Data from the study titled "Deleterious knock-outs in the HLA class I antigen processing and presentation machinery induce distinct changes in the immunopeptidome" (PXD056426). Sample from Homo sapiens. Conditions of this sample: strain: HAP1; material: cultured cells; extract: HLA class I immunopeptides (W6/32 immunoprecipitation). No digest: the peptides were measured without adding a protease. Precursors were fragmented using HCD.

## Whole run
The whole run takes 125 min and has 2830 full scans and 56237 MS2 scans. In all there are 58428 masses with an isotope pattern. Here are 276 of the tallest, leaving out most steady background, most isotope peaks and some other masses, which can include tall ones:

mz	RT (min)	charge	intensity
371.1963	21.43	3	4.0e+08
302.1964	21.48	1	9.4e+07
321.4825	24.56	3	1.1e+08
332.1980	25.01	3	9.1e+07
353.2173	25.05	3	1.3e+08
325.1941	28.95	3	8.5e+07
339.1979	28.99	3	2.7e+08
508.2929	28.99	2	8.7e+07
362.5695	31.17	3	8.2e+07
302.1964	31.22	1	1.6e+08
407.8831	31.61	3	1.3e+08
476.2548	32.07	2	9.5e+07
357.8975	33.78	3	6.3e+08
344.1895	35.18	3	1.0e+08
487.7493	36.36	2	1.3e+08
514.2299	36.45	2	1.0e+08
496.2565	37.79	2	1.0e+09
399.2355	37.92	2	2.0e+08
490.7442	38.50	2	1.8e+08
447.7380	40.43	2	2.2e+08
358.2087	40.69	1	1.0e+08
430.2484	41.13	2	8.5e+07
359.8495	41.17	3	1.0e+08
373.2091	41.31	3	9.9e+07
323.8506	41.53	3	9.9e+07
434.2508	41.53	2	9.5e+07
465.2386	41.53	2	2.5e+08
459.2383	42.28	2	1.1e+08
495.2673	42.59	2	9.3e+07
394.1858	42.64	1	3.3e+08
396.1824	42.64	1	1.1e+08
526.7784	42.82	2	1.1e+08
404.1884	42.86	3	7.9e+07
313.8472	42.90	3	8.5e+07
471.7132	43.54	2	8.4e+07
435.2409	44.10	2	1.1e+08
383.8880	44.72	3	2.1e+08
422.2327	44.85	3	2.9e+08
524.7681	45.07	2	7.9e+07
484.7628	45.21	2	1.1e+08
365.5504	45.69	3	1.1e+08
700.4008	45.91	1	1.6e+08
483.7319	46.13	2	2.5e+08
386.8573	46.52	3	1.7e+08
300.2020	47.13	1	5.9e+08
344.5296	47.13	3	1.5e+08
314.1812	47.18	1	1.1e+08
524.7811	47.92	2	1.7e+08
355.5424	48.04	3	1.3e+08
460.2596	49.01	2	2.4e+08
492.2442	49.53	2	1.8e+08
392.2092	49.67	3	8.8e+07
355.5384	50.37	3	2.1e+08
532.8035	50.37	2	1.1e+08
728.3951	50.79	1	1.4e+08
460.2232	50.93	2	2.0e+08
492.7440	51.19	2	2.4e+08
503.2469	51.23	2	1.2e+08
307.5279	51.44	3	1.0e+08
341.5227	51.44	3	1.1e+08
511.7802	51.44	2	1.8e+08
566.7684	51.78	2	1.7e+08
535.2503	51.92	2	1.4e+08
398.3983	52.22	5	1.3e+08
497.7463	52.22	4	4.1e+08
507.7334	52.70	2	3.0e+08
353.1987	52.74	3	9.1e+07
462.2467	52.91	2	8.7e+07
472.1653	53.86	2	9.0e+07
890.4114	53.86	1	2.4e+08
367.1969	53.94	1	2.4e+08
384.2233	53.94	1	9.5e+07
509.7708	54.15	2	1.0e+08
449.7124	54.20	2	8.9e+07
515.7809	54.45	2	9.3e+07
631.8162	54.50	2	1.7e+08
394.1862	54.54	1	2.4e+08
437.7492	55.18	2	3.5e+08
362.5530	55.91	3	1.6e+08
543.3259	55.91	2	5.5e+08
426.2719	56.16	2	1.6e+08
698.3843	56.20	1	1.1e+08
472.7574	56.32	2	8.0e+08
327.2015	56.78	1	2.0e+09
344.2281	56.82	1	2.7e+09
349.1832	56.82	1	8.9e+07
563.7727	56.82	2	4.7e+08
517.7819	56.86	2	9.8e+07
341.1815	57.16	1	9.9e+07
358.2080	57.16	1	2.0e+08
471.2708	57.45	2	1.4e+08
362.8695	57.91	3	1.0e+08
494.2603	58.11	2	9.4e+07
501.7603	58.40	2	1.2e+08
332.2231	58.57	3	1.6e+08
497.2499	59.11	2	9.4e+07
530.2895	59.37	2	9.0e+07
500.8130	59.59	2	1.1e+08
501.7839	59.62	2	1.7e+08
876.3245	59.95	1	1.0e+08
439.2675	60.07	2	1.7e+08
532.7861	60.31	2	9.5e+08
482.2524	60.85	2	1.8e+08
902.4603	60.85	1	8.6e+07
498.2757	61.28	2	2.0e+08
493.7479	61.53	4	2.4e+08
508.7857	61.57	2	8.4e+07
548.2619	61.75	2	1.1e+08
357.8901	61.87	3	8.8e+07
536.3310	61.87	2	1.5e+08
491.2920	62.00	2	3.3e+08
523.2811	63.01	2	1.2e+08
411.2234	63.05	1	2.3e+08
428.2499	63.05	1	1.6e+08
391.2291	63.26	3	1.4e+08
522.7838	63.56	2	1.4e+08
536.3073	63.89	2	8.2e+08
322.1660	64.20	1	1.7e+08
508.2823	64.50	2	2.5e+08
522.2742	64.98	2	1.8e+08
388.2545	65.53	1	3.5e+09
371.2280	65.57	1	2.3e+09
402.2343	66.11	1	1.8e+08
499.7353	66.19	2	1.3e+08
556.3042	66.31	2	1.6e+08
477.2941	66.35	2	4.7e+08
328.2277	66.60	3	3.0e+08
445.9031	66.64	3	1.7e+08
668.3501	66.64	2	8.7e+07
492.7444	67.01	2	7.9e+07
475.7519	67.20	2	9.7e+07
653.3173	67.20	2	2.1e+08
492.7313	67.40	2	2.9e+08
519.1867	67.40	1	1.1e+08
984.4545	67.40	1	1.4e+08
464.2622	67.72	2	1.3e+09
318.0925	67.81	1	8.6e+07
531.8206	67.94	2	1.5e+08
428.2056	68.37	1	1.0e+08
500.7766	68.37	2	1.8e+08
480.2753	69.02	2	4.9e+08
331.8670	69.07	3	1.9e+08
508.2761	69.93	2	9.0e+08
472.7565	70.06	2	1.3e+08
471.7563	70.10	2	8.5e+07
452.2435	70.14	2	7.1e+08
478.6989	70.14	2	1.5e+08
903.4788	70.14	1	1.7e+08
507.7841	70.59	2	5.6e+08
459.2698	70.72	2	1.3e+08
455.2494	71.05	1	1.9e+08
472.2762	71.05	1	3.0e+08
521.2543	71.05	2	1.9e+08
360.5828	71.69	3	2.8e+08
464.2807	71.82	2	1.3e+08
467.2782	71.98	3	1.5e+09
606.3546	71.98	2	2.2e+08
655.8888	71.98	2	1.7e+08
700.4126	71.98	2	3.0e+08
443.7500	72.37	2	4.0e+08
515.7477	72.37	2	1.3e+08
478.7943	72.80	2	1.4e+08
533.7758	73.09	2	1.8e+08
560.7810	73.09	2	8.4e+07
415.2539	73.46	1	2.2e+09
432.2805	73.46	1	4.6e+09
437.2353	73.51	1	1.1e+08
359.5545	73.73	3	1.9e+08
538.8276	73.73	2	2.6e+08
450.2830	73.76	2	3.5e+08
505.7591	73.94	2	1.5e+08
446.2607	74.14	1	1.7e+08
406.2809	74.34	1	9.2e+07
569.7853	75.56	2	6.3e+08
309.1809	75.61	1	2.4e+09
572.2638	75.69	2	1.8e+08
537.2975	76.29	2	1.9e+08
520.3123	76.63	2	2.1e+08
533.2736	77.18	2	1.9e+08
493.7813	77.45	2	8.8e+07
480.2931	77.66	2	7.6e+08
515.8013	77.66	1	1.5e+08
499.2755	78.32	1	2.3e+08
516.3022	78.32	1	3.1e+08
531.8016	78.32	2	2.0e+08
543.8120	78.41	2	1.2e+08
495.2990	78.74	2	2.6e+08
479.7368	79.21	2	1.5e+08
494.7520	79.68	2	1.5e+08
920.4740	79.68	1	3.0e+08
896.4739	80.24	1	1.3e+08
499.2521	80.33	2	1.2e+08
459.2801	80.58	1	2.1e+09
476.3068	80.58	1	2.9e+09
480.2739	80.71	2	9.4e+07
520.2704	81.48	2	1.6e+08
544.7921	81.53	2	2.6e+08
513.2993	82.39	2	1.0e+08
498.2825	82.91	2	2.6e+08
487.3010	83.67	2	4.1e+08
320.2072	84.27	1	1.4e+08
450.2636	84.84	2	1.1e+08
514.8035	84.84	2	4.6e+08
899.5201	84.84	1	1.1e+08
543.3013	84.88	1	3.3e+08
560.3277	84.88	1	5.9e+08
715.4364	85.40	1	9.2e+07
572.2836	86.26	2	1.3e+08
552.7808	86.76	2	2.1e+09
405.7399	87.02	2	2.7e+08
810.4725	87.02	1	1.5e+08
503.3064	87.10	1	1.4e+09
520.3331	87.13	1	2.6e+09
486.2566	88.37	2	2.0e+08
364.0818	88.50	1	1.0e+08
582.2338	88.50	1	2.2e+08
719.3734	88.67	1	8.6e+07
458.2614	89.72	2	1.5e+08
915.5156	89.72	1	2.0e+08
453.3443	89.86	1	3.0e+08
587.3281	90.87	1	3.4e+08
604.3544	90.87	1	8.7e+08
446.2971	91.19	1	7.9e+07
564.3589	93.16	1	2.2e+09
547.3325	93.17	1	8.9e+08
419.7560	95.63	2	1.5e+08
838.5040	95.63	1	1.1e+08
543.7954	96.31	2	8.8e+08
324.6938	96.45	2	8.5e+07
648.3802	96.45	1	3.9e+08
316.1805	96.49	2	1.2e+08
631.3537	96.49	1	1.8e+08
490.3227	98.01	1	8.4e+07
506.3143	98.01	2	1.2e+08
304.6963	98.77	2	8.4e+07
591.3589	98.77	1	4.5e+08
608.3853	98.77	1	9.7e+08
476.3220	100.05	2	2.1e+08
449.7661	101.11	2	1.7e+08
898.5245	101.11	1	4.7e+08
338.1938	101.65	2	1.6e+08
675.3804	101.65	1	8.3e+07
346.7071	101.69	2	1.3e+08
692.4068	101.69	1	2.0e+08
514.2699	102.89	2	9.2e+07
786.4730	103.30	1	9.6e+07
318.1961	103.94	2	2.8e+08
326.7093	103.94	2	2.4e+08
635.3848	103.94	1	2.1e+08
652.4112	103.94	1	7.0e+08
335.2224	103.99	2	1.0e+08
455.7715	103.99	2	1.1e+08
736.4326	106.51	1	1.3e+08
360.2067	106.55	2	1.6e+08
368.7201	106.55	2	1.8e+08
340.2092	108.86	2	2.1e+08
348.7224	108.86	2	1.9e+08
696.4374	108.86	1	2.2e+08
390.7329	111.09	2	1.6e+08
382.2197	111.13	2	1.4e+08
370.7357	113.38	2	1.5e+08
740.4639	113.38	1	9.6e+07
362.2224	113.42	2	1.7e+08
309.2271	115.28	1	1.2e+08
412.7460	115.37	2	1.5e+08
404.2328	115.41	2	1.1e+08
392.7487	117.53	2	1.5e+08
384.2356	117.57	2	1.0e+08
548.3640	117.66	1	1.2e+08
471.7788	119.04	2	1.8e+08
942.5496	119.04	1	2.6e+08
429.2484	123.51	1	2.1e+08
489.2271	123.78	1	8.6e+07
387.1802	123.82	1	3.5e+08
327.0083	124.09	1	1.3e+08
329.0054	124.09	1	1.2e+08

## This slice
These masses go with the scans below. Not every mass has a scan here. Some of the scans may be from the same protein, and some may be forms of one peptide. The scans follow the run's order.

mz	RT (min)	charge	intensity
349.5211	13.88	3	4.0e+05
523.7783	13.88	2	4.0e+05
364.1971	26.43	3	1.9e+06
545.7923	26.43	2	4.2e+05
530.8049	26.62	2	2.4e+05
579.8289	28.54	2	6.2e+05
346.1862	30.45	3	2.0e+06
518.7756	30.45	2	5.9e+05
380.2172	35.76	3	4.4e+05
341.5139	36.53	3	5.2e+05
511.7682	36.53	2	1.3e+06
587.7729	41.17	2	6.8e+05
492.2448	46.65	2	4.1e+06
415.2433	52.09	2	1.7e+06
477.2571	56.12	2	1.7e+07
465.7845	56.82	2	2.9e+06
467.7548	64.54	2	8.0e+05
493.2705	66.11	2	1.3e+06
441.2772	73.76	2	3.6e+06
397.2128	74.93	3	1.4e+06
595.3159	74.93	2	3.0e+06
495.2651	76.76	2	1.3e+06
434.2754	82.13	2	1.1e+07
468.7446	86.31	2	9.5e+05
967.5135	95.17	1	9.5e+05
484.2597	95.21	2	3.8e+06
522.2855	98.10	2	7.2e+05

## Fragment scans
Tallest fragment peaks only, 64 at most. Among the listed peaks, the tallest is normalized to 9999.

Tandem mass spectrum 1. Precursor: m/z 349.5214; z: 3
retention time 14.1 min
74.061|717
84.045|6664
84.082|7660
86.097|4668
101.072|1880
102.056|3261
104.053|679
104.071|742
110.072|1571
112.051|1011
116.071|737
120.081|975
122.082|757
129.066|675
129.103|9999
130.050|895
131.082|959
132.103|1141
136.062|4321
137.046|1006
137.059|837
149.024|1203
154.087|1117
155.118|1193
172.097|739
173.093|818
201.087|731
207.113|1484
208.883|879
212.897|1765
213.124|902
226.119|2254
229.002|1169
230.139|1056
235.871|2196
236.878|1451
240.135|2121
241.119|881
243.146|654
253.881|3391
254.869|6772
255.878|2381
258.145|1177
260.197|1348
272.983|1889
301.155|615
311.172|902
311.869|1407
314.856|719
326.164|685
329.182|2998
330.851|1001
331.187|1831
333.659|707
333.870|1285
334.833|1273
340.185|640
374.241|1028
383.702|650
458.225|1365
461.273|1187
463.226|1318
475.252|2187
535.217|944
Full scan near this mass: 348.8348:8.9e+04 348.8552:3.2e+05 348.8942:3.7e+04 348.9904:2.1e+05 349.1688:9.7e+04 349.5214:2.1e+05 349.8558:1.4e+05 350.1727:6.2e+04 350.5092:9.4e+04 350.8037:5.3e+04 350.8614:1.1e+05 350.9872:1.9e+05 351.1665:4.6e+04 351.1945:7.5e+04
Best hit: KEAEQSNKL
Certainty: 0.99
Source protein: Zinc finger protein 318 (ZNF318, Q5VUA4)
Explained peaks:
Imm-E-H2O 84.05
Imm-K-NH3 84.08
Imm-L/I 86.10
Imm-Q 101.07
Imm-E 102.06
y(1) 132.10
b(2)-H2O 240.14
b(2)-NH3 241.12
b(2) 258.15
y(2) 260.20
b(3)-H2O 311.17
b(3) 329.18
y(3) 374.24
b(4) 458.23
y(4) 461.27

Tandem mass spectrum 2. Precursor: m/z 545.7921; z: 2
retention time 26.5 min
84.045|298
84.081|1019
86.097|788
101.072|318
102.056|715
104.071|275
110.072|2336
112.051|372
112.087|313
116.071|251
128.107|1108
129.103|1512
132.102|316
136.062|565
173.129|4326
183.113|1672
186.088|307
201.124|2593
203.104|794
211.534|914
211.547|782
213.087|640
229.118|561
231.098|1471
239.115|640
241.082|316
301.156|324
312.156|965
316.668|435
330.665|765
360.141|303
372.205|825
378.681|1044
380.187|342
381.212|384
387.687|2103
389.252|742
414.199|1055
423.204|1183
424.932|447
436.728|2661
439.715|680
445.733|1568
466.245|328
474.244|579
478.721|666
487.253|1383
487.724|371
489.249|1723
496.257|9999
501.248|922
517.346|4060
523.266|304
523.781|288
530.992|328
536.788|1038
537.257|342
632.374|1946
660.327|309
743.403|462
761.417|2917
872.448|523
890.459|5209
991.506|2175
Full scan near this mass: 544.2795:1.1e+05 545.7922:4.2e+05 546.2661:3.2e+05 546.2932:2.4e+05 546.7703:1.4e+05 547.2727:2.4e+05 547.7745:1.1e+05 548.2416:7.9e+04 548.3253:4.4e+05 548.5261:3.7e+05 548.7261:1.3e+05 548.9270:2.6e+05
Best hit: VTEEDKRTL
Certainty: 0.99
Source protein: Eukaryotic initiation factor 4A-I (EIF4A1, P60842)
Explained peaks:
Imm-E-H2O 84.05
Imm-K-NH3 84.08
Imm-L/I 86.10
Imm-E 102.06
Imm-R-NH3 112.09
y(1) 132.10
a(2) 173.13
b(2)-H2O 183.11
b(2) 201.12
TE-CO internal 203.10
TE-H2O internal 213.09
TE internal 231.10
b(3)-H2O 312.16
TEE internal 360.14
y(6)-H2O^2+ 372.21
y(6)^2+ 381.21
y(3) 389.25
y(7)-H2O^2+ 436.73
y(7)^2+ 445.73
y(8)-H2O^2+ 487.25
y(8)^2+ 496.26
y(4) 517.35
precursor-H2O^2+ 536.79
y(5) 632.37
y(6)-H2O 743.40
y(6) 761.42
y(7)-H2O 872.45
y(7) 890.46
y(8) 991.51

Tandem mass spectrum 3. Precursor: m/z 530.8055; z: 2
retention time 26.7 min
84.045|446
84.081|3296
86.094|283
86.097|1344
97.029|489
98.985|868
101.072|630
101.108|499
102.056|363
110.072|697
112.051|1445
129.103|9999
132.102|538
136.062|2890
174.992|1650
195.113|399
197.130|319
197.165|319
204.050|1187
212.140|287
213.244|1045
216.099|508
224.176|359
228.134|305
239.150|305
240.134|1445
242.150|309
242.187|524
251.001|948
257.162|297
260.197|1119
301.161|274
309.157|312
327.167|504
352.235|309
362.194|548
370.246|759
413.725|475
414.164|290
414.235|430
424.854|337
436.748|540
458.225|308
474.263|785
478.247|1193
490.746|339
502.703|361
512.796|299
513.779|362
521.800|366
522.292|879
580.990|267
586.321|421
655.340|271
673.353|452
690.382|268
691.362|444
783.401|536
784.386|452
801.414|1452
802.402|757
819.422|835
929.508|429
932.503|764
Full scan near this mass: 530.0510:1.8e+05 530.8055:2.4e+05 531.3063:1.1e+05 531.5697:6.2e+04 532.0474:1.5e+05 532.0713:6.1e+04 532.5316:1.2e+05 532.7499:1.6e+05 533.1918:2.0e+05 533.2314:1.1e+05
Best hit: KLQSESQKL
Certainty: 0.99
Source protein: Conserved oligomeric Golgi complex subunit 6 (COG6, Q9Y2V7)
Explained peaks:
Imm-E-H2O 84.05
Imm-K-NH3 84.08
Imm-L/I 86.10
Imm-Q 101.07
a(1) 101.11
Imm-E 102.06
y(1) 132.10
b(2)-H2O 224.18
b(2) 242.19
y(2) 260.20
b(3)-H2O 352.24
b(3) 370.25
LQSE internal 458.23
precursor-H2O^2+ 521.80
precursor-NH3^2+ 522.29
b(5) 586.32
b(6)-H2O 655.34
b(6) 673.35
y(6) 691.36
b(7)-H2O 783.40
b(7)-NH3 784.39
b(7) 801.41
y(7)-NH3 802.40
y(7) 819.42
b(8) 929.51
y(8) 932.50

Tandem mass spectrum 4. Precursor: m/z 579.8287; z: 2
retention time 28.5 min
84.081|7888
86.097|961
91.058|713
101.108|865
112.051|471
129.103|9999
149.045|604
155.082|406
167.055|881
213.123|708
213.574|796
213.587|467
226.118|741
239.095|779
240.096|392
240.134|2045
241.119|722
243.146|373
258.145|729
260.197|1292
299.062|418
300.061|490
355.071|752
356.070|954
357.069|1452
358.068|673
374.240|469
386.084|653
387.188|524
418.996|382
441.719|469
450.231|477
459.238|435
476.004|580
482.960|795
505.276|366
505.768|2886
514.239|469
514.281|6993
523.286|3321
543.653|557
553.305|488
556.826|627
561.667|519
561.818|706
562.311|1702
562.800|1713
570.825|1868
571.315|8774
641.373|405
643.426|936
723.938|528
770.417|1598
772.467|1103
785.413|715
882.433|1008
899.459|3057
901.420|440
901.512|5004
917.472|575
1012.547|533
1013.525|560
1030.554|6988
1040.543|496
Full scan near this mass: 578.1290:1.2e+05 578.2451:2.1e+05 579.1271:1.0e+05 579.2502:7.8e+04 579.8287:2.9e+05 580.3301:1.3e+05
Best hit: KEEERLNKL
Certainty: 0.99
Source protein: Very-long-chain (3R)-3-hydroxyacyl-CoA dehydratase 3 (HACD3, Q9P035)
Explained peaks:
Imm-K-NH3 84.08
Imm-L/I 86.10
a(1) 101.11
b(2)-H2O 240.13
b(2)-NH3 241.12
NK internal 243.15
b(2) 258.15
y(2) 260.20
y(3) 374.24
b(3) 387.19
b(7)-NH3^2+ 441.72
b(7)^2+ 450.23
b(8)-H2O^2+ 505.28
b(8)-NH3^2+ 505.77
b(8)^2+ 514.28
precursor-H2O^2+ 570.83
precursor-NH3^2+ 571.32
y(5) 643.43
y(6) 772.47
b(6) 785.41
b(7)-NH3 882.43
b(7) 899.46
y(7) 901.51
y(8)-H2O 1012.55
y(8)-NH3 1013.53
y(8) 1030.55

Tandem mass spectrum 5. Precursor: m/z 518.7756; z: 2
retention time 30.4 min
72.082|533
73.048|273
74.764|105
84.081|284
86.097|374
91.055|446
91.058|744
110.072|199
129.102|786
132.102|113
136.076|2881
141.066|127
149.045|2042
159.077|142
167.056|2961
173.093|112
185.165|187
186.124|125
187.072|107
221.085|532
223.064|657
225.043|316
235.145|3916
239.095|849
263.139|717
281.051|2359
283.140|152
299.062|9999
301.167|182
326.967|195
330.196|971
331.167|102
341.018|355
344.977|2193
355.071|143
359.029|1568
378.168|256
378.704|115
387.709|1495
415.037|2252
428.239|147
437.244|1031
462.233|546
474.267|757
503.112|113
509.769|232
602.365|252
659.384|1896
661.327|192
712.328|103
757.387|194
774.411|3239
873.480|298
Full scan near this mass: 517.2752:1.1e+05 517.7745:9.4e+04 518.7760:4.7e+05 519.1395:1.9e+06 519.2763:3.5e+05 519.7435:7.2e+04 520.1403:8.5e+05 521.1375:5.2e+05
Best hit: YVDGKGREL
Certainty: 0.99
Source protein: Spectrin alpha chain, non-erythrocytic 1 (SPTAN1, Q13813)
Explained peaks:
Imm-V 72.08
Imm-K-NH3 84.08
Imm-L/I 86.10
y(1) 132.10
Imm-Y 136.08
a(2) 235.15
b(2) 263.14
y(6)^2+ 330.20
b(3) 378.17
y(7)-H2O^2+ 378.70
y(7)^2+ 387.71
y(8)-H2O^2+ 428.24
y(8)^2+ 437.24
y(4) 474.27
precursor-H2O^2+ 509.77
y(5) 602.37
y(6) 659.38
y(7)-NH3 757.39
y(7) 774.41
y(8) 873.48

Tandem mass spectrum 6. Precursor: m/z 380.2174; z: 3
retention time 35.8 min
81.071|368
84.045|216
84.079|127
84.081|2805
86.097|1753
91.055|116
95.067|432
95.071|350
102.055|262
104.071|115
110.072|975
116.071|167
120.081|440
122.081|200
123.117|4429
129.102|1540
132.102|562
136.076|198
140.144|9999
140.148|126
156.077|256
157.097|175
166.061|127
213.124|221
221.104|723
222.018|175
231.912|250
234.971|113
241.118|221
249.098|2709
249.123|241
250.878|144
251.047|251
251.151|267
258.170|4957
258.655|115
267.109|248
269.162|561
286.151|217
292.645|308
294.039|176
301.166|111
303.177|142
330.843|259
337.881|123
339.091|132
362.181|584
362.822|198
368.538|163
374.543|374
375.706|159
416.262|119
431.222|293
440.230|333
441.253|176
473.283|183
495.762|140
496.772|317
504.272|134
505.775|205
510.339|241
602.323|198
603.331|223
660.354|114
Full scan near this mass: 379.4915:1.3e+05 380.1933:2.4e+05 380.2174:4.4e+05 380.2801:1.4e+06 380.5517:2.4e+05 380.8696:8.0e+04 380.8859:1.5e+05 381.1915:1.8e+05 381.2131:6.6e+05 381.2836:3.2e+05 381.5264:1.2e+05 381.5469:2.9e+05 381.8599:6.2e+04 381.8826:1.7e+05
Best hit: KEFSHKIHL
Certainty: 0.90
Source protein: Pyridine nucleotide-disulfide oxidoreductase domain-containing protein 1 (PYROXD1, Q8WU10)
Explained peaks:
Imm-E-H2O 84.05
Imm-K-NH3 84.08
Imm-L/I 86.10
Imm-E 102.06
Imm-H 110.07
Imm-F 120.08
y(1) 132.10
b(2)-NH3 241.12
y(2)-H2O 251.15
y(2) 269.16
precursor-NH3^3+ 374.54
y(7)^2+ 441.25
b(8)-NH3^2+ 495.76
y(8)-H2O^2+ 496.77
b(8)^2+ 504.27
y(8)^2+ 505.78
y(4) 510.34

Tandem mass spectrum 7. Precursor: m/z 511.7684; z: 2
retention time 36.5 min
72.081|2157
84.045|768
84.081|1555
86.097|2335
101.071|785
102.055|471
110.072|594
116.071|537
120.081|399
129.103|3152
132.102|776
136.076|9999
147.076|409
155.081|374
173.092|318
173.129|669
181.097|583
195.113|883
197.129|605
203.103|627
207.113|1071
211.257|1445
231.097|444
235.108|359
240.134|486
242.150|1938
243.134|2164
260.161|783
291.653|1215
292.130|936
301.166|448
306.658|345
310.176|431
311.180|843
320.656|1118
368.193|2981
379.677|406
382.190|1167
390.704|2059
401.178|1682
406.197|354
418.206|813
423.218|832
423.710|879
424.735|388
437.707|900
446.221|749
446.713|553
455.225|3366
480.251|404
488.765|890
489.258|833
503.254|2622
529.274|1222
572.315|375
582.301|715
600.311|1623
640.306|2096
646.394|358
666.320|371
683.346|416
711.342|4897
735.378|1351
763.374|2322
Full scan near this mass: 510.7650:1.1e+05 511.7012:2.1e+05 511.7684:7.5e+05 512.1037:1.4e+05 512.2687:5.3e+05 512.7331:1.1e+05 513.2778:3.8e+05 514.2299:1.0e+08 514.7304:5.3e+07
Best hit: REDKAYQL
Certainty: 0.99
Source protein: Afadin (AFDN, P55196)
Explained peaks:
Imm-E-H2O 84.05
Imm-K-NH3 84.08
Imm-L/I 86.10
Imm-Q 101.07
Imm-E 102.06
y(1) 132.10
Imm-Y 136.08
y(2)-H2O 242.15
y(2)-NH3 243.13
y(2) 260.16
b(5)-H2O^2+ 291.65
b(6)^2+ 382.19
b(3) 401.18
y(3)-NH3 406.20
b(7)-NH3^2+ 437.71
b(7)^2+ 446.22
precursor-NH3^2+ 503.25
b(4) 529.27
a(5) 572.32
b(5)-H2O 582.30
b(5) 600.31
a(6) 735.38
b(6) 763.37

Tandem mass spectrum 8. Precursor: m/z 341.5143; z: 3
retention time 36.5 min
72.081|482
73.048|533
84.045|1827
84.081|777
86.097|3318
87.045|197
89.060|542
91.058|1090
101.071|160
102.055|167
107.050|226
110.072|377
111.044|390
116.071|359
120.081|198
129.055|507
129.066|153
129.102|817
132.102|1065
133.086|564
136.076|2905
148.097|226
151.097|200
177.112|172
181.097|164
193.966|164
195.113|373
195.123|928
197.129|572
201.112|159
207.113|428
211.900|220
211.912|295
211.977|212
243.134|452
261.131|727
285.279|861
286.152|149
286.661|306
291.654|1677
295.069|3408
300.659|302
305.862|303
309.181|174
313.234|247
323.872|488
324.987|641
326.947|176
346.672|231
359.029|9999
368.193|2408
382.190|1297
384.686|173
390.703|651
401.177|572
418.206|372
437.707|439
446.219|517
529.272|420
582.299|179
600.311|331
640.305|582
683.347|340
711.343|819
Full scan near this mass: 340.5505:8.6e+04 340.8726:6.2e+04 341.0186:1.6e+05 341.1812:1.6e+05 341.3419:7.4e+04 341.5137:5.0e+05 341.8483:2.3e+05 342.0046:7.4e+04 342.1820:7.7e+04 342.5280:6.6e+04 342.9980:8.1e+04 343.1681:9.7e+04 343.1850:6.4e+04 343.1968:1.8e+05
Same neutral mass as scan 7, at another charge and at about the same time. Recurring here: scan 7's b(3), b(4), b(5), b(6)^2+, b(7)^2+ and y(1).
Best hit: REDKAYQL
Certainty: 0.99
Source protein: Afadin (AFDN, P55196)
Explained peaks:
Imm-E-H2O 84.05
Imm-K-NH3 84.08
Imm-L/I 86.10
Imm-Q 101.07
Imm-E 102.06
y(1) 132.10
Imm-Y 136.08
y(2)-NH3 243.13
b(2) 286.15
b(5)-H2O^2+ 291.65
b(5)^2+ 300.66
b(6)^2+ 382.19
b(3) 401.18
b(7)-NH3^2+ 437.71
b(7)^2+ 446.22
b(4) 529.27
b(5)-H2O 582.30
b(5) 600.31

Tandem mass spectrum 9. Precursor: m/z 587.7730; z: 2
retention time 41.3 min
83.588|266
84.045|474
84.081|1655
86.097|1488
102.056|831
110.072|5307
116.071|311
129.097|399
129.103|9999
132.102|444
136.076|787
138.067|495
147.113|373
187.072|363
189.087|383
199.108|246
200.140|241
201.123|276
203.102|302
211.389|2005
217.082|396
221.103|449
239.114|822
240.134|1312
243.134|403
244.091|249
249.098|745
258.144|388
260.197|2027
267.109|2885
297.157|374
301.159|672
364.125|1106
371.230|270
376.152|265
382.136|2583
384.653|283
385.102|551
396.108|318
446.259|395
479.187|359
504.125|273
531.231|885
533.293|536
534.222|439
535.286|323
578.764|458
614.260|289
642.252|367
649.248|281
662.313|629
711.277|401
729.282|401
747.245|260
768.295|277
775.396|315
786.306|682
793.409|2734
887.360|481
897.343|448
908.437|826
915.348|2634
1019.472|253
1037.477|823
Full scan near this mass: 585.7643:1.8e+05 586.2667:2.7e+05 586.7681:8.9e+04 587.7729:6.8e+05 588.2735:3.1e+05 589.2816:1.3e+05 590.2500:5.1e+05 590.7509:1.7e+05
Best hit: HEDPYSGEKL
Certainty: 0.99
Source protein: Coiled-coil domain-containing protein 15 (CCDC15, Q0P6D6)
Explained peaks:
Imm-E-H2O 84.05
Imm-K-NH3 84.08
Imm-L/I 86.10
Imm-E 102.06
Imm-H 110.07
y(1) 132.10
Imm-Y 136.08
GE internal 187.07
a(2) 239.11
b(2)-H2O 249.10
y(5)-H2O^2+ 258.14
y(2) 260.20
b(2) 267.11
b(3)-H2O 364.13
y(3)-H2O 371.23
DPY internal 376.15
b(3) 382.14
b(7)-H2O^2+ 384.65
y(4) 446.26
b(4) 479.19
y(5) 533.29
PYSGE internal 534.22
precursor-H2O^2+ 578.76
a(5) 614.26
b(5) 642.25
PYSGEK internal 662.31
b(6)-H2O 711.28
b(6) 729.28
b(7)-H2O 768.30
y(7)-H2O 775.40
b(7) 786.31
y(7) 793.41
a(8) 887.36
b(8)-H2O 897.34
y(8) 908.44
b(8) 915.35
y(9)-H2O 1019.47
y(9) 1037.48

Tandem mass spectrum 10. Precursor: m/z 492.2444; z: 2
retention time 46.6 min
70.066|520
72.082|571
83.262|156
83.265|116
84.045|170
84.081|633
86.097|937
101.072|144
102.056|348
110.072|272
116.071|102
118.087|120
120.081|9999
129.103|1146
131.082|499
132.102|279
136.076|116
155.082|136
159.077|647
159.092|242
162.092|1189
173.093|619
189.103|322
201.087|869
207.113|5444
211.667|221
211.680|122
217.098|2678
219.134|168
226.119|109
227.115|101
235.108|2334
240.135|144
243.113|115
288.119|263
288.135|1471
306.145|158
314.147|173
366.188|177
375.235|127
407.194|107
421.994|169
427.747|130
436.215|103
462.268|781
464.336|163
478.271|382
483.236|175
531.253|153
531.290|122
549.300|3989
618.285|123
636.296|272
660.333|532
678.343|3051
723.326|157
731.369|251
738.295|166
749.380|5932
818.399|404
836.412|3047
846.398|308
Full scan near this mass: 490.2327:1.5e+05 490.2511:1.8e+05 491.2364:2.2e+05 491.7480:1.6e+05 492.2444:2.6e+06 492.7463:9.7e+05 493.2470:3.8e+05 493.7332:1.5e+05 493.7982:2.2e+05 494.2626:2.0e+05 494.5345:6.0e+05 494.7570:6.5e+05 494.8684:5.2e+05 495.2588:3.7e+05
Best hit: FSAESSRSL
Certainty: 0.99
Source protein: Dedicator of cytokinesis protein 7 (DOCK7, Q96N67)
Explained peaks:
Imm-E-H2O 84.05
Imm-L/I 86.10
Imm-E 102.06
Imm-F 120.08
SA-CO internal 131.08
y(1) 132.10
SA internal 159.08
AE-CO internal 173.09
AE internal 201.09
a(2) 207.11
b(2)-H2O 217.10
y(2) 219.13
b(2) 235.11
SAE internal 288.12
b(3)-H2O 288.14
b(3) 306.15
y(7)-H2O^2+ 366.19
y(3) 375.24
y(4) 462.27
precursor-H2O^2+ 483.24
y(5)-H2O 531.29
y(5) 549.30
y(6)-H2O 660.33
y(6) 678.34
y(7)-H2O 731.37
y(7) 749.38
y(8)-H2O 818.40
y(8) 836.41

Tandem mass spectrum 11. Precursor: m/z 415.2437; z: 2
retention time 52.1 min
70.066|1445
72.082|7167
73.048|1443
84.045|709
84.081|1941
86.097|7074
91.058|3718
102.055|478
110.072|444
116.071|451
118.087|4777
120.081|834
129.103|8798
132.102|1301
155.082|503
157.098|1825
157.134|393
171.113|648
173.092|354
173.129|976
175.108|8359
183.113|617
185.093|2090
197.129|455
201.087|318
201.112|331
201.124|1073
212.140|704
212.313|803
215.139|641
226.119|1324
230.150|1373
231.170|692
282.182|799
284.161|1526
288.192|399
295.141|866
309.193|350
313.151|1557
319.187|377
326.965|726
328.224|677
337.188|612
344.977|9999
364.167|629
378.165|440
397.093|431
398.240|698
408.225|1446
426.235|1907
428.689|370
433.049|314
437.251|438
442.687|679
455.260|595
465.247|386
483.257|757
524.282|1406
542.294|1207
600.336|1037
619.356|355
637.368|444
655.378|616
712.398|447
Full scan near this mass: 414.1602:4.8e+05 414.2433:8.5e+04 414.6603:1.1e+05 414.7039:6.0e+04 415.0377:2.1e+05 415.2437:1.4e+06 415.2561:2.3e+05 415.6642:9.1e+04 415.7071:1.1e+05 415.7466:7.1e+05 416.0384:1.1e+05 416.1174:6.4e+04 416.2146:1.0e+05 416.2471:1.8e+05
Best hit: KTPGASLGV
Certainty: 0.99
Source protein: Glutamate receptor-interacting protein 1 (GRIP1, Q9Y3R0)
Explained peaks:
Imm-P 70.07
Imm-V 72.08
Imm-K-NH3 84.08
Imm-L/I 86.10
y(1) 118.09
y(2)-H2O 157.10
y(2) 175.11
b(2)-H2O 212.14
PGA internal 226.12
b(2) 230.15
y(3) 288.19
b(3)-H2O 309.19
PGAS internal 313.15
b(7)-H2O^2+ 319.19
PGASL internal 426.24
b(5)-H2O 437.25
b(5) 455.26
PGASLG internal 483.26
b(6)-H2O 524.28
b(6) 542.29
y(7) 600.34
b(7)-H2O 637.37
b(7) 655.38
b(8) 712.40

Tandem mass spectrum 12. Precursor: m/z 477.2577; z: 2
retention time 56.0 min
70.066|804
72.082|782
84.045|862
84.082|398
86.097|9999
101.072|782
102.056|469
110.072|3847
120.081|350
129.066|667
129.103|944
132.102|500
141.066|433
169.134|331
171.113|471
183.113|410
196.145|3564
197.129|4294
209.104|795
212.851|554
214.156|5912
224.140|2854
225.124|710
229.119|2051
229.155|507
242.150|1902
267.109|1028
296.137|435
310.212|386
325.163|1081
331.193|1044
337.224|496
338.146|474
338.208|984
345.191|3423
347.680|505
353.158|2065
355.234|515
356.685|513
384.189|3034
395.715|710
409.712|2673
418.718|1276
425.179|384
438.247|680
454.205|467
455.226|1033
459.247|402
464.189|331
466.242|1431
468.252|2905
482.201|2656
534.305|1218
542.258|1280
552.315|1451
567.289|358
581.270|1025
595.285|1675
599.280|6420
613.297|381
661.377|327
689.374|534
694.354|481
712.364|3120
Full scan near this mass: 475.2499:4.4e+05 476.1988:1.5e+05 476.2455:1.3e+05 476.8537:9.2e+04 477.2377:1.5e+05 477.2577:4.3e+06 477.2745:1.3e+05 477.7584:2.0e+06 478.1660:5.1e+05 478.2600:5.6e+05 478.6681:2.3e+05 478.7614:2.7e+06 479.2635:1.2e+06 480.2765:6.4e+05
Best hit: QLLGSAHEV
Certainty: 0.99
Source protein: Spectrin alpha chain, non-erythrocytic 1 (SPTAN1, Q13813)
Explained peaks:
Imm-V 72.08
Imm-E-H2O 84.05
Imm-L/I 86.10
a(1) 101.07
Imm-E 102.06
Imm-H 110.07
LG internal 171.11
AH internal 209.10
a(2) 214.16
b(2)-H2O 224.14
b(2)-NH3 225.12
y(2)-H2O 229.12
b(2) 242.15
HE internal 267.11
SAH internal 296.14
b(3)-H2O 337.22
AHE internal 338.15
b(3)-NH3 338.21
b(7)-H2O^2+ 345.19
y(7)-H2O^2+ 347.68
GSAH internal 353.16
b(3) 355.23
y(7)^2+ 356.69
y(3) 384.19
b(8)-H2O^2+ 409.71
b(8)^2+ 418.72
SAHE internal 425.18
y(4) 455.23
precursor-H2O^2+ 468.25
y(5) 542.26
b(6)-H2O 552.32
y(6)-H2O 581.27
y(6) 599.28
b(7)-H2O 689.37
y(7)-H2O 694.35
y(7) 712.36

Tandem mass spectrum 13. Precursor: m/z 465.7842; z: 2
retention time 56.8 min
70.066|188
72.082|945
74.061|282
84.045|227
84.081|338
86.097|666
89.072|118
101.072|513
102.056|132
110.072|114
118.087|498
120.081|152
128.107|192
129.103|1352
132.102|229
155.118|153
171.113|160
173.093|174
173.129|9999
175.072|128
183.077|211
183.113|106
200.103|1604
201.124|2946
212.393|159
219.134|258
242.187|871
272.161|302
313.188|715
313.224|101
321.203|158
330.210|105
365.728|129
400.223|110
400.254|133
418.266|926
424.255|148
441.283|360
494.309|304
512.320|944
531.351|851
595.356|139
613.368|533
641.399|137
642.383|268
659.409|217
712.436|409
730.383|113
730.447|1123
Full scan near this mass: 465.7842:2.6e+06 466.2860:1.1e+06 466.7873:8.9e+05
Best hit: TVAQIKATV
Certainty: 0.99
Source protein: BPTF-associated chromatin complex component 1 (BACC1, Q8IXM2)
Explained peaks:
Imm-V 72.08
a(1) 74.06
Imm-Q-NH3 84.05
Imm-K-NH3 84.08
Imm-L/I 86.10
Imm-Q 101.07
y(1) 118.09
VA internal 171.11
AT internal 173.09
a(2) 173.13
b(2)-H2O 183.11
AQ internal 200.10
b(2) 201.12
y(2) 219.13
IK internal 242.19
b(3) 272.16
AQI internal 313.19
IKA internal 313.22
b(6)^2+ 321.20
y(6)^2+ 330.21
y(7)^2+ 365.73
b(4) 400.22
y(4)-H2O 400.25
y(4) 418.27
AQIK internal 441.28
y(5) 531.35
b(6) 641.40
y(6)-NH3 642.38
y(6) 659.41
b(7) 712.44
y(7) 730.45

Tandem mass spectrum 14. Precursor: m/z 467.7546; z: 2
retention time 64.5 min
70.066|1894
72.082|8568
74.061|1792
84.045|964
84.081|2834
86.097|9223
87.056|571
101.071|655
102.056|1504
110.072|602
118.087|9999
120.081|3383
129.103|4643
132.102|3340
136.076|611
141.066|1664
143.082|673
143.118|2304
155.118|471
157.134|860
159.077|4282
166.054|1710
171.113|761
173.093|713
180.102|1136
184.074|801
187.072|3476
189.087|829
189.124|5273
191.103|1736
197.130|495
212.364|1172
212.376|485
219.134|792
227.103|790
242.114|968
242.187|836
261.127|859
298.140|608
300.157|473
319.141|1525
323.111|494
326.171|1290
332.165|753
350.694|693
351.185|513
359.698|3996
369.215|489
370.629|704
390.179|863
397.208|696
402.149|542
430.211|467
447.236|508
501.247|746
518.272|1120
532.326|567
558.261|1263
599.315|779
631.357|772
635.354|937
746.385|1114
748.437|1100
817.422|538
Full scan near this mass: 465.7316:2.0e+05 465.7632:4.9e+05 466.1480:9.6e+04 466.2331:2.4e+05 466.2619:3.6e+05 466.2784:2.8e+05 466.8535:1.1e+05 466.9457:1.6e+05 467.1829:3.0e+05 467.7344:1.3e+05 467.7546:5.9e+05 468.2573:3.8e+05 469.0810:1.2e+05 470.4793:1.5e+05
Best hit: GELKNGFAV
Certainty: 0.95
Source protein: Histone deacetylase 9 (HDAC9, Q9UKV0) (or a close relative)
Explained peaks:
Imm-V 72.08
Imm-E-H2O 84.05
Imm-K-NH3 84.08
Imm-L/I 86.10
Imm-N 87.06
Imm-E 102.06
y(1) 118.09
Imm-F 120.08
a(2) 159.08
y(2)-H2O 171.11
b(2) 187.07
y(2) 189.12
LK internal 242.19
b(3) 300.16
NGF internal 319.14
NGFA internal 390.18
KNGF internal 447.24
b(6) 599.32
y(6) 635.35
b(7) 746.39
y(7) 748.44
b(8) 817.42

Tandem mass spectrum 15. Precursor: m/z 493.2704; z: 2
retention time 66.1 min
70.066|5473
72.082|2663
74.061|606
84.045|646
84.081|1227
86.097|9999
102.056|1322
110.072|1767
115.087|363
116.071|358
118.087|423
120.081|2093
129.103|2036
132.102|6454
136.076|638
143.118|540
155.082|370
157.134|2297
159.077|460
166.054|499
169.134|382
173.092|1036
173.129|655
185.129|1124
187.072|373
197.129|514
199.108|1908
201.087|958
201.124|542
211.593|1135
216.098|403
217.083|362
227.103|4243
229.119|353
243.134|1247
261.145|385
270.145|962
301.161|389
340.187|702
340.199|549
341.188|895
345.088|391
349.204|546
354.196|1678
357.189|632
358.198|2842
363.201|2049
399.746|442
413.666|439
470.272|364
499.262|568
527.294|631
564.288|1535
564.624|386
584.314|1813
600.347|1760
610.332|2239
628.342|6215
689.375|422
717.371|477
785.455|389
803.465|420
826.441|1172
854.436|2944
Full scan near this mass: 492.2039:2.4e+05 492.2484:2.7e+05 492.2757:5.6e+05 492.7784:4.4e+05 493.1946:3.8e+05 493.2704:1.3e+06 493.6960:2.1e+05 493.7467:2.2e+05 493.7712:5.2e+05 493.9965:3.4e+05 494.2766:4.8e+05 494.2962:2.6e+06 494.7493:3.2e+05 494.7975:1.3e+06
Best hit: AERLGTPEL
Certainty: 0.99
Source protein: Acetyl-CoA carboxylase 1 (ACACA, Q13085)
Explained peaks:
Imm-P 70.07
Imm-T 74.06
Imm-E-H2O 84.05
Imm-L/I 86.10
Imm-E 102.06
y(1) 132.10
GT internal 159.08
a(2) 173.09
TP internal 199.11
b(2) 201.09
PE internal 227.10
y(2)-H2O 243.13
y(2) 261.15
y(3)-H2O 340.19
b(7)-H2O^2+ 354.20
b(3) 357.19
y(3) 358.20
b(7)^2+ 363.20
b(4) 470.27
b(5) 527.29
a(6) 600.35
b(6)-H2O 610.33
b(6) 628.34
y(7) 785.46
a(8) 826.44
b(8) 854.44

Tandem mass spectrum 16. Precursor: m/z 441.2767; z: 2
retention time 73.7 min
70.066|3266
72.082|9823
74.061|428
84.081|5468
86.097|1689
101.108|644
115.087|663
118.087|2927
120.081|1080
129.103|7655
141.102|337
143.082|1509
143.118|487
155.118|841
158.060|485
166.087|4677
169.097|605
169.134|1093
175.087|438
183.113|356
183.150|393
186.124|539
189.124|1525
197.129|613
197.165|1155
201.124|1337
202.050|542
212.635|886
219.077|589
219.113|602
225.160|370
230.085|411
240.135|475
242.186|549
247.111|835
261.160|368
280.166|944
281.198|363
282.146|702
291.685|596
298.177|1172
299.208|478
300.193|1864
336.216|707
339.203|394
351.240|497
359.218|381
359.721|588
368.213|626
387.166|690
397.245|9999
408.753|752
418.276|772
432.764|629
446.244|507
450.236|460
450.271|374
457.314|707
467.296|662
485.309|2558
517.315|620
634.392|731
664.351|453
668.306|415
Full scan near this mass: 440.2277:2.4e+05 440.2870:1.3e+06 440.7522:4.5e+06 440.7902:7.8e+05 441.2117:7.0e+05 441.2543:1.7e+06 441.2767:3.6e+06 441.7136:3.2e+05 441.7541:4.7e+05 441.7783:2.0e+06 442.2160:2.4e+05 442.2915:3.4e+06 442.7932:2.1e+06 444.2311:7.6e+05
Best hit: KEVKPPAL
Certainty: 0.70
Other candidates: anything else (0.30)
Source protein: Protein FAM13C (FAM13C, Q8NE31), if the peptide is right
Explained peaks:
Imm-P 70.07
Imm-V 72.08
Imm-K-NH3 84.08
Imm-L/I 86.10
a(1) 101.11
b(2)-H2O 240.14
b(5)^2+ 291.69
y(3) 300.19
b(3)-H2O 339.20
y(4) 397.25
precursor-NH3^2+ 432.76
a(4) 457.31
b(4)-H2O 467.30
b(4) 485.31

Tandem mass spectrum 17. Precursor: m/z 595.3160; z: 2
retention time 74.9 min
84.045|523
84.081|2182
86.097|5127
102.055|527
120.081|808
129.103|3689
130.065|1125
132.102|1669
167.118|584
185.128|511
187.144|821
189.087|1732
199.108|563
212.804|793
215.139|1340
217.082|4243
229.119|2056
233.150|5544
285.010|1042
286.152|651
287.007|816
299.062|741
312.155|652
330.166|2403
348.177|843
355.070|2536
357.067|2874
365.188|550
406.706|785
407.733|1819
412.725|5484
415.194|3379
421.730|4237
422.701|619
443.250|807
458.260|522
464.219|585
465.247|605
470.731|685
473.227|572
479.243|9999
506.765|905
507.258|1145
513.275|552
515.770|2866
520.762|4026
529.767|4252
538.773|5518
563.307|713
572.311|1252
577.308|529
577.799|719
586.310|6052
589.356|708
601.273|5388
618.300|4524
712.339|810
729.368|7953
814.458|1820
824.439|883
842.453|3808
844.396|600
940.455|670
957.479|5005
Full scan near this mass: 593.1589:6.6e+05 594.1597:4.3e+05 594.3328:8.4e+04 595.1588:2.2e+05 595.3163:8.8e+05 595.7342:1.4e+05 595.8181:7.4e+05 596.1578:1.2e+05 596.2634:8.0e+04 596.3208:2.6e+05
Best hit: REEWKLDTL
Certainty: 0.99
Source protein: Eukaryotic initiation factor 4A-I (EIF4A1, P60842) (or a close relative)
Explained peaks:
Imm-E-H2O 84.05
Imm-K-NH3 84.08
Imm-L/I 86.10
Imm-E 102.06
y(1) 132.10
DT-CO internal 189.09
y(2)-H2O 215.14
DT internal 217.08
LD internal 229.12
y(2) 233.15
b(2) 286.15
y(3)-H2O 330.17
y(3) 348.18
b(5)^2+ 365.19
b(6)-H2O^2+ 412.73
b(3) 415.19
b(6)^2+ 421.73
y(4)-H2O 443.25
KLDT internal 458.26
b(7)-NH3^2+ 470.73
b(7)^2+ 479.24
b(8)-H2O^2+ 520.76
b(8)^2+ 529.77
precursor-H2O^2+ 586.31
y(5) 589.36
b(4) 601.27
b(5)-NH3 712.34
b(5) 729.37
a(6) 814.46
b(6)-H2O 824.44
b(6) 842.45
b(7)-NH3 940.46
b(7) 957.48

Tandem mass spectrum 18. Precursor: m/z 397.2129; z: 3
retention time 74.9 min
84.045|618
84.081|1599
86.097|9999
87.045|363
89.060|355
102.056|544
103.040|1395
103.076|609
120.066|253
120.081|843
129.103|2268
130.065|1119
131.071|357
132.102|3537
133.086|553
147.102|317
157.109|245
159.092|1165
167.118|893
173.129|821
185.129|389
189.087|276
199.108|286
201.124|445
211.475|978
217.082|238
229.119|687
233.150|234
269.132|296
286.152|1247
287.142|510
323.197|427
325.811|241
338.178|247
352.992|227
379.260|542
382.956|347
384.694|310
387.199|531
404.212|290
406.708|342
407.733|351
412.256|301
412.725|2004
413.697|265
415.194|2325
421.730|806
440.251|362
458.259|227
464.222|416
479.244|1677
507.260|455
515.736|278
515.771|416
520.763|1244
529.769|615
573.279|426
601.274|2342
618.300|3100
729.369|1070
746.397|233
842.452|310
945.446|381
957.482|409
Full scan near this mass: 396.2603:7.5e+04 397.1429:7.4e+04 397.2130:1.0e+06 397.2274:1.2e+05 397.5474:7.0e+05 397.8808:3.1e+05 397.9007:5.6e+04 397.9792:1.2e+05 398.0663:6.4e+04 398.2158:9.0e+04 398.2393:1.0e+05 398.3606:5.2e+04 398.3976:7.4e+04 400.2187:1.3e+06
The same neutral mass as scan 17, in a different charge state and at about the same time. Shared peaks include scan 17's b(5), b(6), b(6)^2+, b(7), b(7)^2+, b(8)^2+, y(1) and y(2).
Best hit: REEWKLDTL
Certainty: 0.99
Source protein: Eukaryotic initiation factor 4A-I (EIF4A1, P60842) (or a close relative)
Explained peaks:
Imm-E-H2O 84.05
Imm-K-NH3 84.08
Imm-L/I 86.10
Imm-E 102.06
y(1) 132.10
Imm-W 159.09
DT-CO internal 189.09
LD-CO internal 201.12
DT internal 217.08
LD internal 229.12
y(2) 233.15
b(2) 286.15
a(3) 387.20
b(6)-H2O^2+ 412.73
b(3) 415.19
b(6)^2+ 421.73
KLDT internal 458.26
b(7)^2+ 479.24
b(8)-H2O^2+ 520.76
b(8)^2+ 529.77
a(4) 573.28
b(4) 601.27
b(5) 729.37
b(6) 842.45
b(7) 957.48

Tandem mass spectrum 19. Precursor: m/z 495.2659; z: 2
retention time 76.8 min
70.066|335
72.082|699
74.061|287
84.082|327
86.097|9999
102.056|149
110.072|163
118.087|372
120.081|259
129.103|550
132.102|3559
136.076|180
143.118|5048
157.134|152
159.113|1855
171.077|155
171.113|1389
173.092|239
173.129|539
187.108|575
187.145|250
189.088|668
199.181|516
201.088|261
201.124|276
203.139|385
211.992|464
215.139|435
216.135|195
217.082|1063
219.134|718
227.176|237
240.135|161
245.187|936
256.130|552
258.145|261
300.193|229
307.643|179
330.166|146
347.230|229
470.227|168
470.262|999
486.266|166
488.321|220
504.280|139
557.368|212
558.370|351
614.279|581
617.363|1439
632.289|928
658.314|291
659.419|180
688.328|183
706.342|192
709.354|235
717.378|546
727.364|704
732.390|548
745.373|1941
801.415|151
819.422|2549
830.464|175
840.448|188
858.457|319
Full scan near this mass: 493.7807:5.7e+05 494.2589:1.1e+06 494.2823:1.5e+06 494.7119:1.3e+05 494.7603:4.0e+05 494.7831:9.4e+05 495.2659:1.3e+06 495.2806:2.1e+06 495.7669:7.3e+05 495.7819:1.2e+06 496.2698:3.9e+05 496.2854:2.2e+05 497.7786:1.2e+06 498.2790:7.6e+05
Best hit: GLSDERISL
Certainty: 0.99
Source protein: Mitochondrial fission regulator 2 (MTFR2, Q6P444)
Explained peaks:
Imm-L/I 86.10
Imm-E 102.06
y(1) 132.10
a(2) 143.12
b(2) 171.11
y(2)-H2O 201.12
y(2) 219.13
b(3)-H2O 240.14
b(3) 258.15
precursor-H2O^2+ 486.27
y(4) 488.32
y(5) 617.36
b(6) 658.31
y(6) 732.39
y(7)-H2O 801.42
y(7) 819.42

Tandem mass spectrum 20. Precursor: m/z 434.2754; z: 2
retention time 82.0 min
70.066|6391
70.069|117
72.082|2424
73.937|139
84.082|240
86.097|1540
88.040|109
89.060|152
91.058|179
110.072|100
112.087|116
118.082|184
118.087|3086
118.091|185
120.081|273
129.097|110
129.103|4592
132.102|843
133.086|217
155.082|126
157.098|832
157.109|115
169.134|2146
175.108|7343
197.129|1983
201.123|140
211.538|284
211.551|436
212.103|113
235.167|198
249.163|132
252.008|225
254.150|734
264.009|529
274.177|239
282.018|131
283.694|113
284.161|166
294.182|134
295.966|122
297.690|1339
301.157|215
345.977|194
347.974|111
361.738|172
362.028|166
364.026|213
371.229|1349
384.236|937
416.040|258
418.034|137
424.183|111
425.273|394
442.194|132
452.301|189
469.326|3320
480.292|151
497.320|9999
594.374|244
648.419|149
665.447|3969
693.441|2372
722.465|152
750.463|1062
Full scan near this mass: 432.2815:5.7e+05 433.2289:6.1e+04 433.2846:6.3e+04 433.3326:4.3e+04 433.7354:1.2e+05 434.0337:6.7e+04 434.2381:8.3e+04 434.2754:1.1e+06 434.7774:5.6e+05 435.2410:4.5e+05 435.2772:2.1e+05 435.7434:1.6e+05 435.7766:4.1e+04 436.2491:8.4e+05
Best hit: RLGGIPVGV
Certainty: 0.99
Source protein: Acetyl-CoA carboxylase 1 (ACACA, Q13085) (or a close relative)
Explained peaks:
Imm-P 70.07
Imm-V 72.08
Imm-L/I 86.10
Imm-R-NH3 112.09
y(1) 118.09
y(2)-H2O 157.10
PV-CO internal 169.13
y(2) 175.11
PV internal 197.13
b(5)^2+ 249.16
PVG internal 254.15
y(3) 274.18
b(6)^2+ 297.69
y(4) 371.23
b(4) 384.24
precursor-H2O^2+ 425.27
a(5) 469.33
b(5)-NH3 480.29
b(5) 497.32
b(6) 594.37
a(7) 665.45
b(7) 693.44
a(8) 722.47
b(8) 750.46

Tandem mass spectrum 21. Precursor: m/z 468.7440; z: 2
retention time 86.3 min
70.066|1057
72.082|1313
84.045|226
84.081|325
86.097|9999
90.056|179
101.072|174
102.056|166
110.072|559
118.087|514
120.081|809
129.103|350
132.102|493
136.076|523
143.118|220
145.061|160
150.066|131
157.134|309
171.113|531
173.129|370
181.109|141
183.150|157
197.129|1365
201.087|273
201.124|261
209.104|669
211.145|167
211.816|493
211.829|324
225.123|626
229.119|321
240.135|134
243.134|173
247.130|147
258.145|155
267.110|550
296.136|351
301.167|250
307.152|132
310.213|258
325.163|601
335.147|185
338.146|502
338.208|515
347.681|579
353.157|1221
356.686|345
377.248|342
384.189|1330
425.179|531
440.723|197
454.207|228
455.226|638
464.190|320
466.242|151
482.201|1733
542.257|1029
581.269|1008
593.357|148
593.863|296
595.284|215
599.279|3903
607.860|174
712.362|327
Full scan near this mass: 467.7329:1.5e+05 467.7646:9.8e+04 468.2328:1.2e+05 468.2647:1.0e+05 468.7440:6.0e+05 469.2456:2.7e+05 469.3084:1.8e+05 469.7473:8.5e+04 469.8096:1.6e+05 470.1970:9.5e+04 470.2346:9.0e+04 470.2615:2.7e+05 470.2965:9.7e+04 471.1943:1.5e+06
Against scan 12, the neutral mass is about 17.03 Da lighter. Recurring here: that scan's y(3), y(4), y(5), y(6), y(7) and y(7)^2+. Shifted by that mass: that scan's b(2) to 225.12, b(3) to 338.21.
Best hit: (pyro)-QLLGSAHEV
Certainty: 0.99
Source protein: Spectrin alpha chain, non-erythrocytic 1 (SPTAN1, Q13813)
Explained peaks:
Imm-V 72.08
a(1) 84.05
Imm-L/I 86.10
Imm-Q 101.07
Imm-E 102.06
Imm-H 110.07
y(1) 118.09
LG-CO internal 143.12
GS internal 145.06
LG internal 171.11
AH-CO internal 181.11
a(2) 197.13
AH internal 209.10
b(2) 225.12
y(2)-H2O 229.12
LGS-H2O internal 240.14
y(2) 247.13
LGS internal 258.15
HE internal 267.11
SAH internal 296.14
a(3) 310.21
AHE internal 338.15
b(3) 338.21
y(7)-H2O^2+ 347.68
GSAH internal 353.16
y(7)^2+ 356.69
y(3) 384.19
SAHE internal 425.18
y(4) 455.23
y(5) 542.26
y(6)-H2O 581.27
y(6) 599.28
y(7) 712.36

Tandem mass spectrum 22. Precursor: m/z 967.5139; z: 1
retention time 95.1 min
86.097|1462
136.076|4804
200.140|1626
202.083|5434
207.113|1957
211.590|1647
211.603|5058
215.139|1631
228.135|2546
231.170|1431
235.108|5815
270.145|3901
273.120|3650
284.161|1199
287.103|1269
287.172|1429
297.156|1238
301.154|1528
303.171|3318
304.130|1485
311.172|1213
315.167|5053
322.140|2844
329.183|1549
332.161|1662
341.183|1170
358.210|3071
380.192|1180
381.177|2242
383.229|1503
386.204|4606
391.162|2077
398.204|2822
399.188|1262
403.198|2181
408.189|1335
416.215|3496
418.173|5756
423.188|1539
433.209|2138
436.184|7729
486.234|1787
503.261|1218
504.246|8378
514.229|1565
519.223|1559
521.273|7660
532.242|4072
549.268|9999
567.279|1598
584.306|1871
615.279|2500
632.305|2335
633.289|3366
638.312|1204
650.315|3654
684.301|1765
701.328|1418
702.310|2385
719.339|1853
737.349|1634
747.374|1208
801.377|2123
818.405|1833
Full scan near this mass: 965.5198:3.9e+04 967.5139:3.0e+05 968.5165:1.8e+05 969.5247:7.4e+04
Best hit: YASNITSVL
Certainty: 0.99
Source protein: Acetyl-CoA carboxylase 1 (ACACA, Q13085) (or a close relative)
Explained peaks:
Imm-L/I 86.10
Imm-Y 136.08
a(2) 207.11
y(2) 231.17
b(2) 235.11
ASN internal 273.12
SNI-H2O internal 297.16
NIT-H2O internal 311.17
SNI internal 315.17
b(3) 322.14
NIT internal 329.18
ASNI internal 386.20
a(4) 408.19
SNIT internal 416.22
b(4)-H2O 418.17
b(4) 436.18
a(5) 521.27
b(5)-NH3 532.24
b(5) 549.27
b(6)-H2O 632.31
b(6)-NH3 633.29
b(6) 650.32
b(7)-H2O 719.34
b(7) 737.35
b(8)-H2O 818.41

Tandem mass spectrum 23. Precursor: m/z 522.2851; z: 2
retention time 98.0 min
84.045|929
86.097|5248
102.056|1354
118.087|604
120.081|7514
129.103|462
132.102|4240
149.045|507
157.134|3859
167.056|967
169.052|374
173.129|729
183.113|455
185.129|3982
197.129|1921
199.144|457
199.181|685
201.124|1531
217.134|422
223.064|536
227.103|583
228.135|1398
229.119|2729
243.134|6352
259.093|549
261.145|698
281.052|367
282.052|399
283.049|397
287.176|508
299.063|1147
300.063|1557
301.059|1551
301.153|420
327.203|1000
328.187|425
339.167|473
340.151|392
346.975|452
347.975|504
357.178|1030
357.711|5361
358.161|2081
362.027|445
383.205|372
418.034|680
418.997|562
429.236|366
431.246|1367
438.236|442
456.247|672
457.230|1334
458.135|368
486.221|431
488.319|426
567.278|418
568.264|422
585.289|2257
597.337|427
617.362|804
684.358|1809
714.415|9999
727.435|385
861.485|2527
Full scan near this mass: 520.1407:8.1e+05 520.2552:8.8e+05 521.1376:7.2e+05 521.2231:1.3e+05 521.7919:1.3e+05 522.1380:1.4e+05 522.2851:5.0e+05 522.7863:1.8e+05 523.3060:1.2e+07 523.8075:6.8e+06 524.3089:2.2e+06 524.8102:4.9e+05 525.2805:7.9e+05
Best hit: VEEVQVVEL
Certainty: 0.90
Explained peaks:
Imm-E-H2O 84.05
Imm-L/I 86.10
Imm-E 102.06
y(1) 132.10
a(2) 201.12
b(2) 229.12
y(2)-H2O 243.13
y(2) 261.15
VQV internal 327.20
VVE internal 328.19
EVQ-H2O internal 339.17
b(3)-H2O 340.15
EVQ internal 357.18
b(3) 358.16
a(4) 429.24
EVQV internal 456.25
b(4) 457.23
EEVQ internal 486.22
b(5)-H2O 567.28
b(5)-NH3 568.26
b(5) 585.29
b(6) 684.36

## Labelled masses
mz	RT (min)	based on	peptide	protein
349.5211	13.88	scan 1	KEAEQSNKL	ZNF318
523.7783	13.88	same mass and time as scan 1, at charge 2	KEAEQSNKL	ZNF318
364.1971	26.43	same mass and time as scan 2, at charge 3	VTEEDKRTL	EIF4A1
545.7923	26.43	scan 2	VTEEDKRTL	EIF4A1
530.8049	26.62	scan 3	KLQSESQKL	COG6
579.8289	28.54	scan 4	KEEERLNKL	HACD3
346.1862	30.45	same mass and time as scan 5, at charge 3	YVDGKGREL	SPTAN1
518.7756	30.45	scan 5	YVDGKGREL	SPTAN1
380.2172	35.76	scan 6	KEFSHKIHL	PYROXD1
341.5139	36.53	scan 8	REDKAYQL	AFDN
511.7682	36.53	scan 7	REDKAYQL	AFDN
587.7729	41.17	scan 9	HEDPYSGEKL	CCDC15
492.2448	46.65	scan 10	FSAESSRSL	DOCK7
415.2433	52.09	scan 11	KTPGASLGV	GRIP1
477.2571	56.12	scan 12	QLLGSAHEV	SPTAN1
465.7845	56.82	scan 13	TVAQIKATV	BACC1
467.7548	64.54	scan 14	GELKNGFAV	HDAC9 (or a close relative)
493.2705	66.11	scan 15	AERLGTPEL	ACACA
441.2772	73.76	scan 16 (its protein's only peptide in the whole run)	KEVKPPAL (uncertain)	FAM13C, if the peptide is right (rests on one peptide)
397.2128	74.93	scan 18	REEWKLDTL	EIF4A1 (or a close relative)
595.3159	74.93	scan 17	REEWKLDTL	EIF4A1 (or a close relative)
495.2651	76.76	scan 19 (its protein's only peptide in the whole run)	GLSDERISL	MTFR2 (rests on one peptide)
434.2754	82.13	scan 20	RLGGIPVGV	ACACA (or a close relative)
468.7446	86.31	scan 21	(pyro)-QLLGSAHEV	SPTAN1
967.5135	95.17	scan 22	YASNITSVL	ACACA (or a close relative)
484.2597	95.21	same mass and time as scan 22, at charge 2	YASNITSVL	ACACA (or a close relative)
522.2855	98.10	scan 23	VEEVQVVEL	-

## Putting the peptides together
- Scans 2, 17 and 18: 2 peptides of Eukaryotic initiation factor 4A-I (EIF4A1, P60842). These scans cover residues 255-263 and 376-384 of its 406 residues. 1 of the peptides could also come from a close relative.
- Scans 5, 12 and 21: 2 peptides of Spectrin alpha chain, non-erythrocytic 1 (SPTAN1, Q13813). These scans cover residues 1227-1235 and 2448-2456 of its 2472 residues.
- Scans 15, 20 and 22: 3 peptides of Acetyl-CoA carboxylase 1 (ACACA, Q13085). These scans cover residues 925-933, 1977-1985 and 2148-2156 of its 2346 residues. 2 of the peptides could also come from a close relative.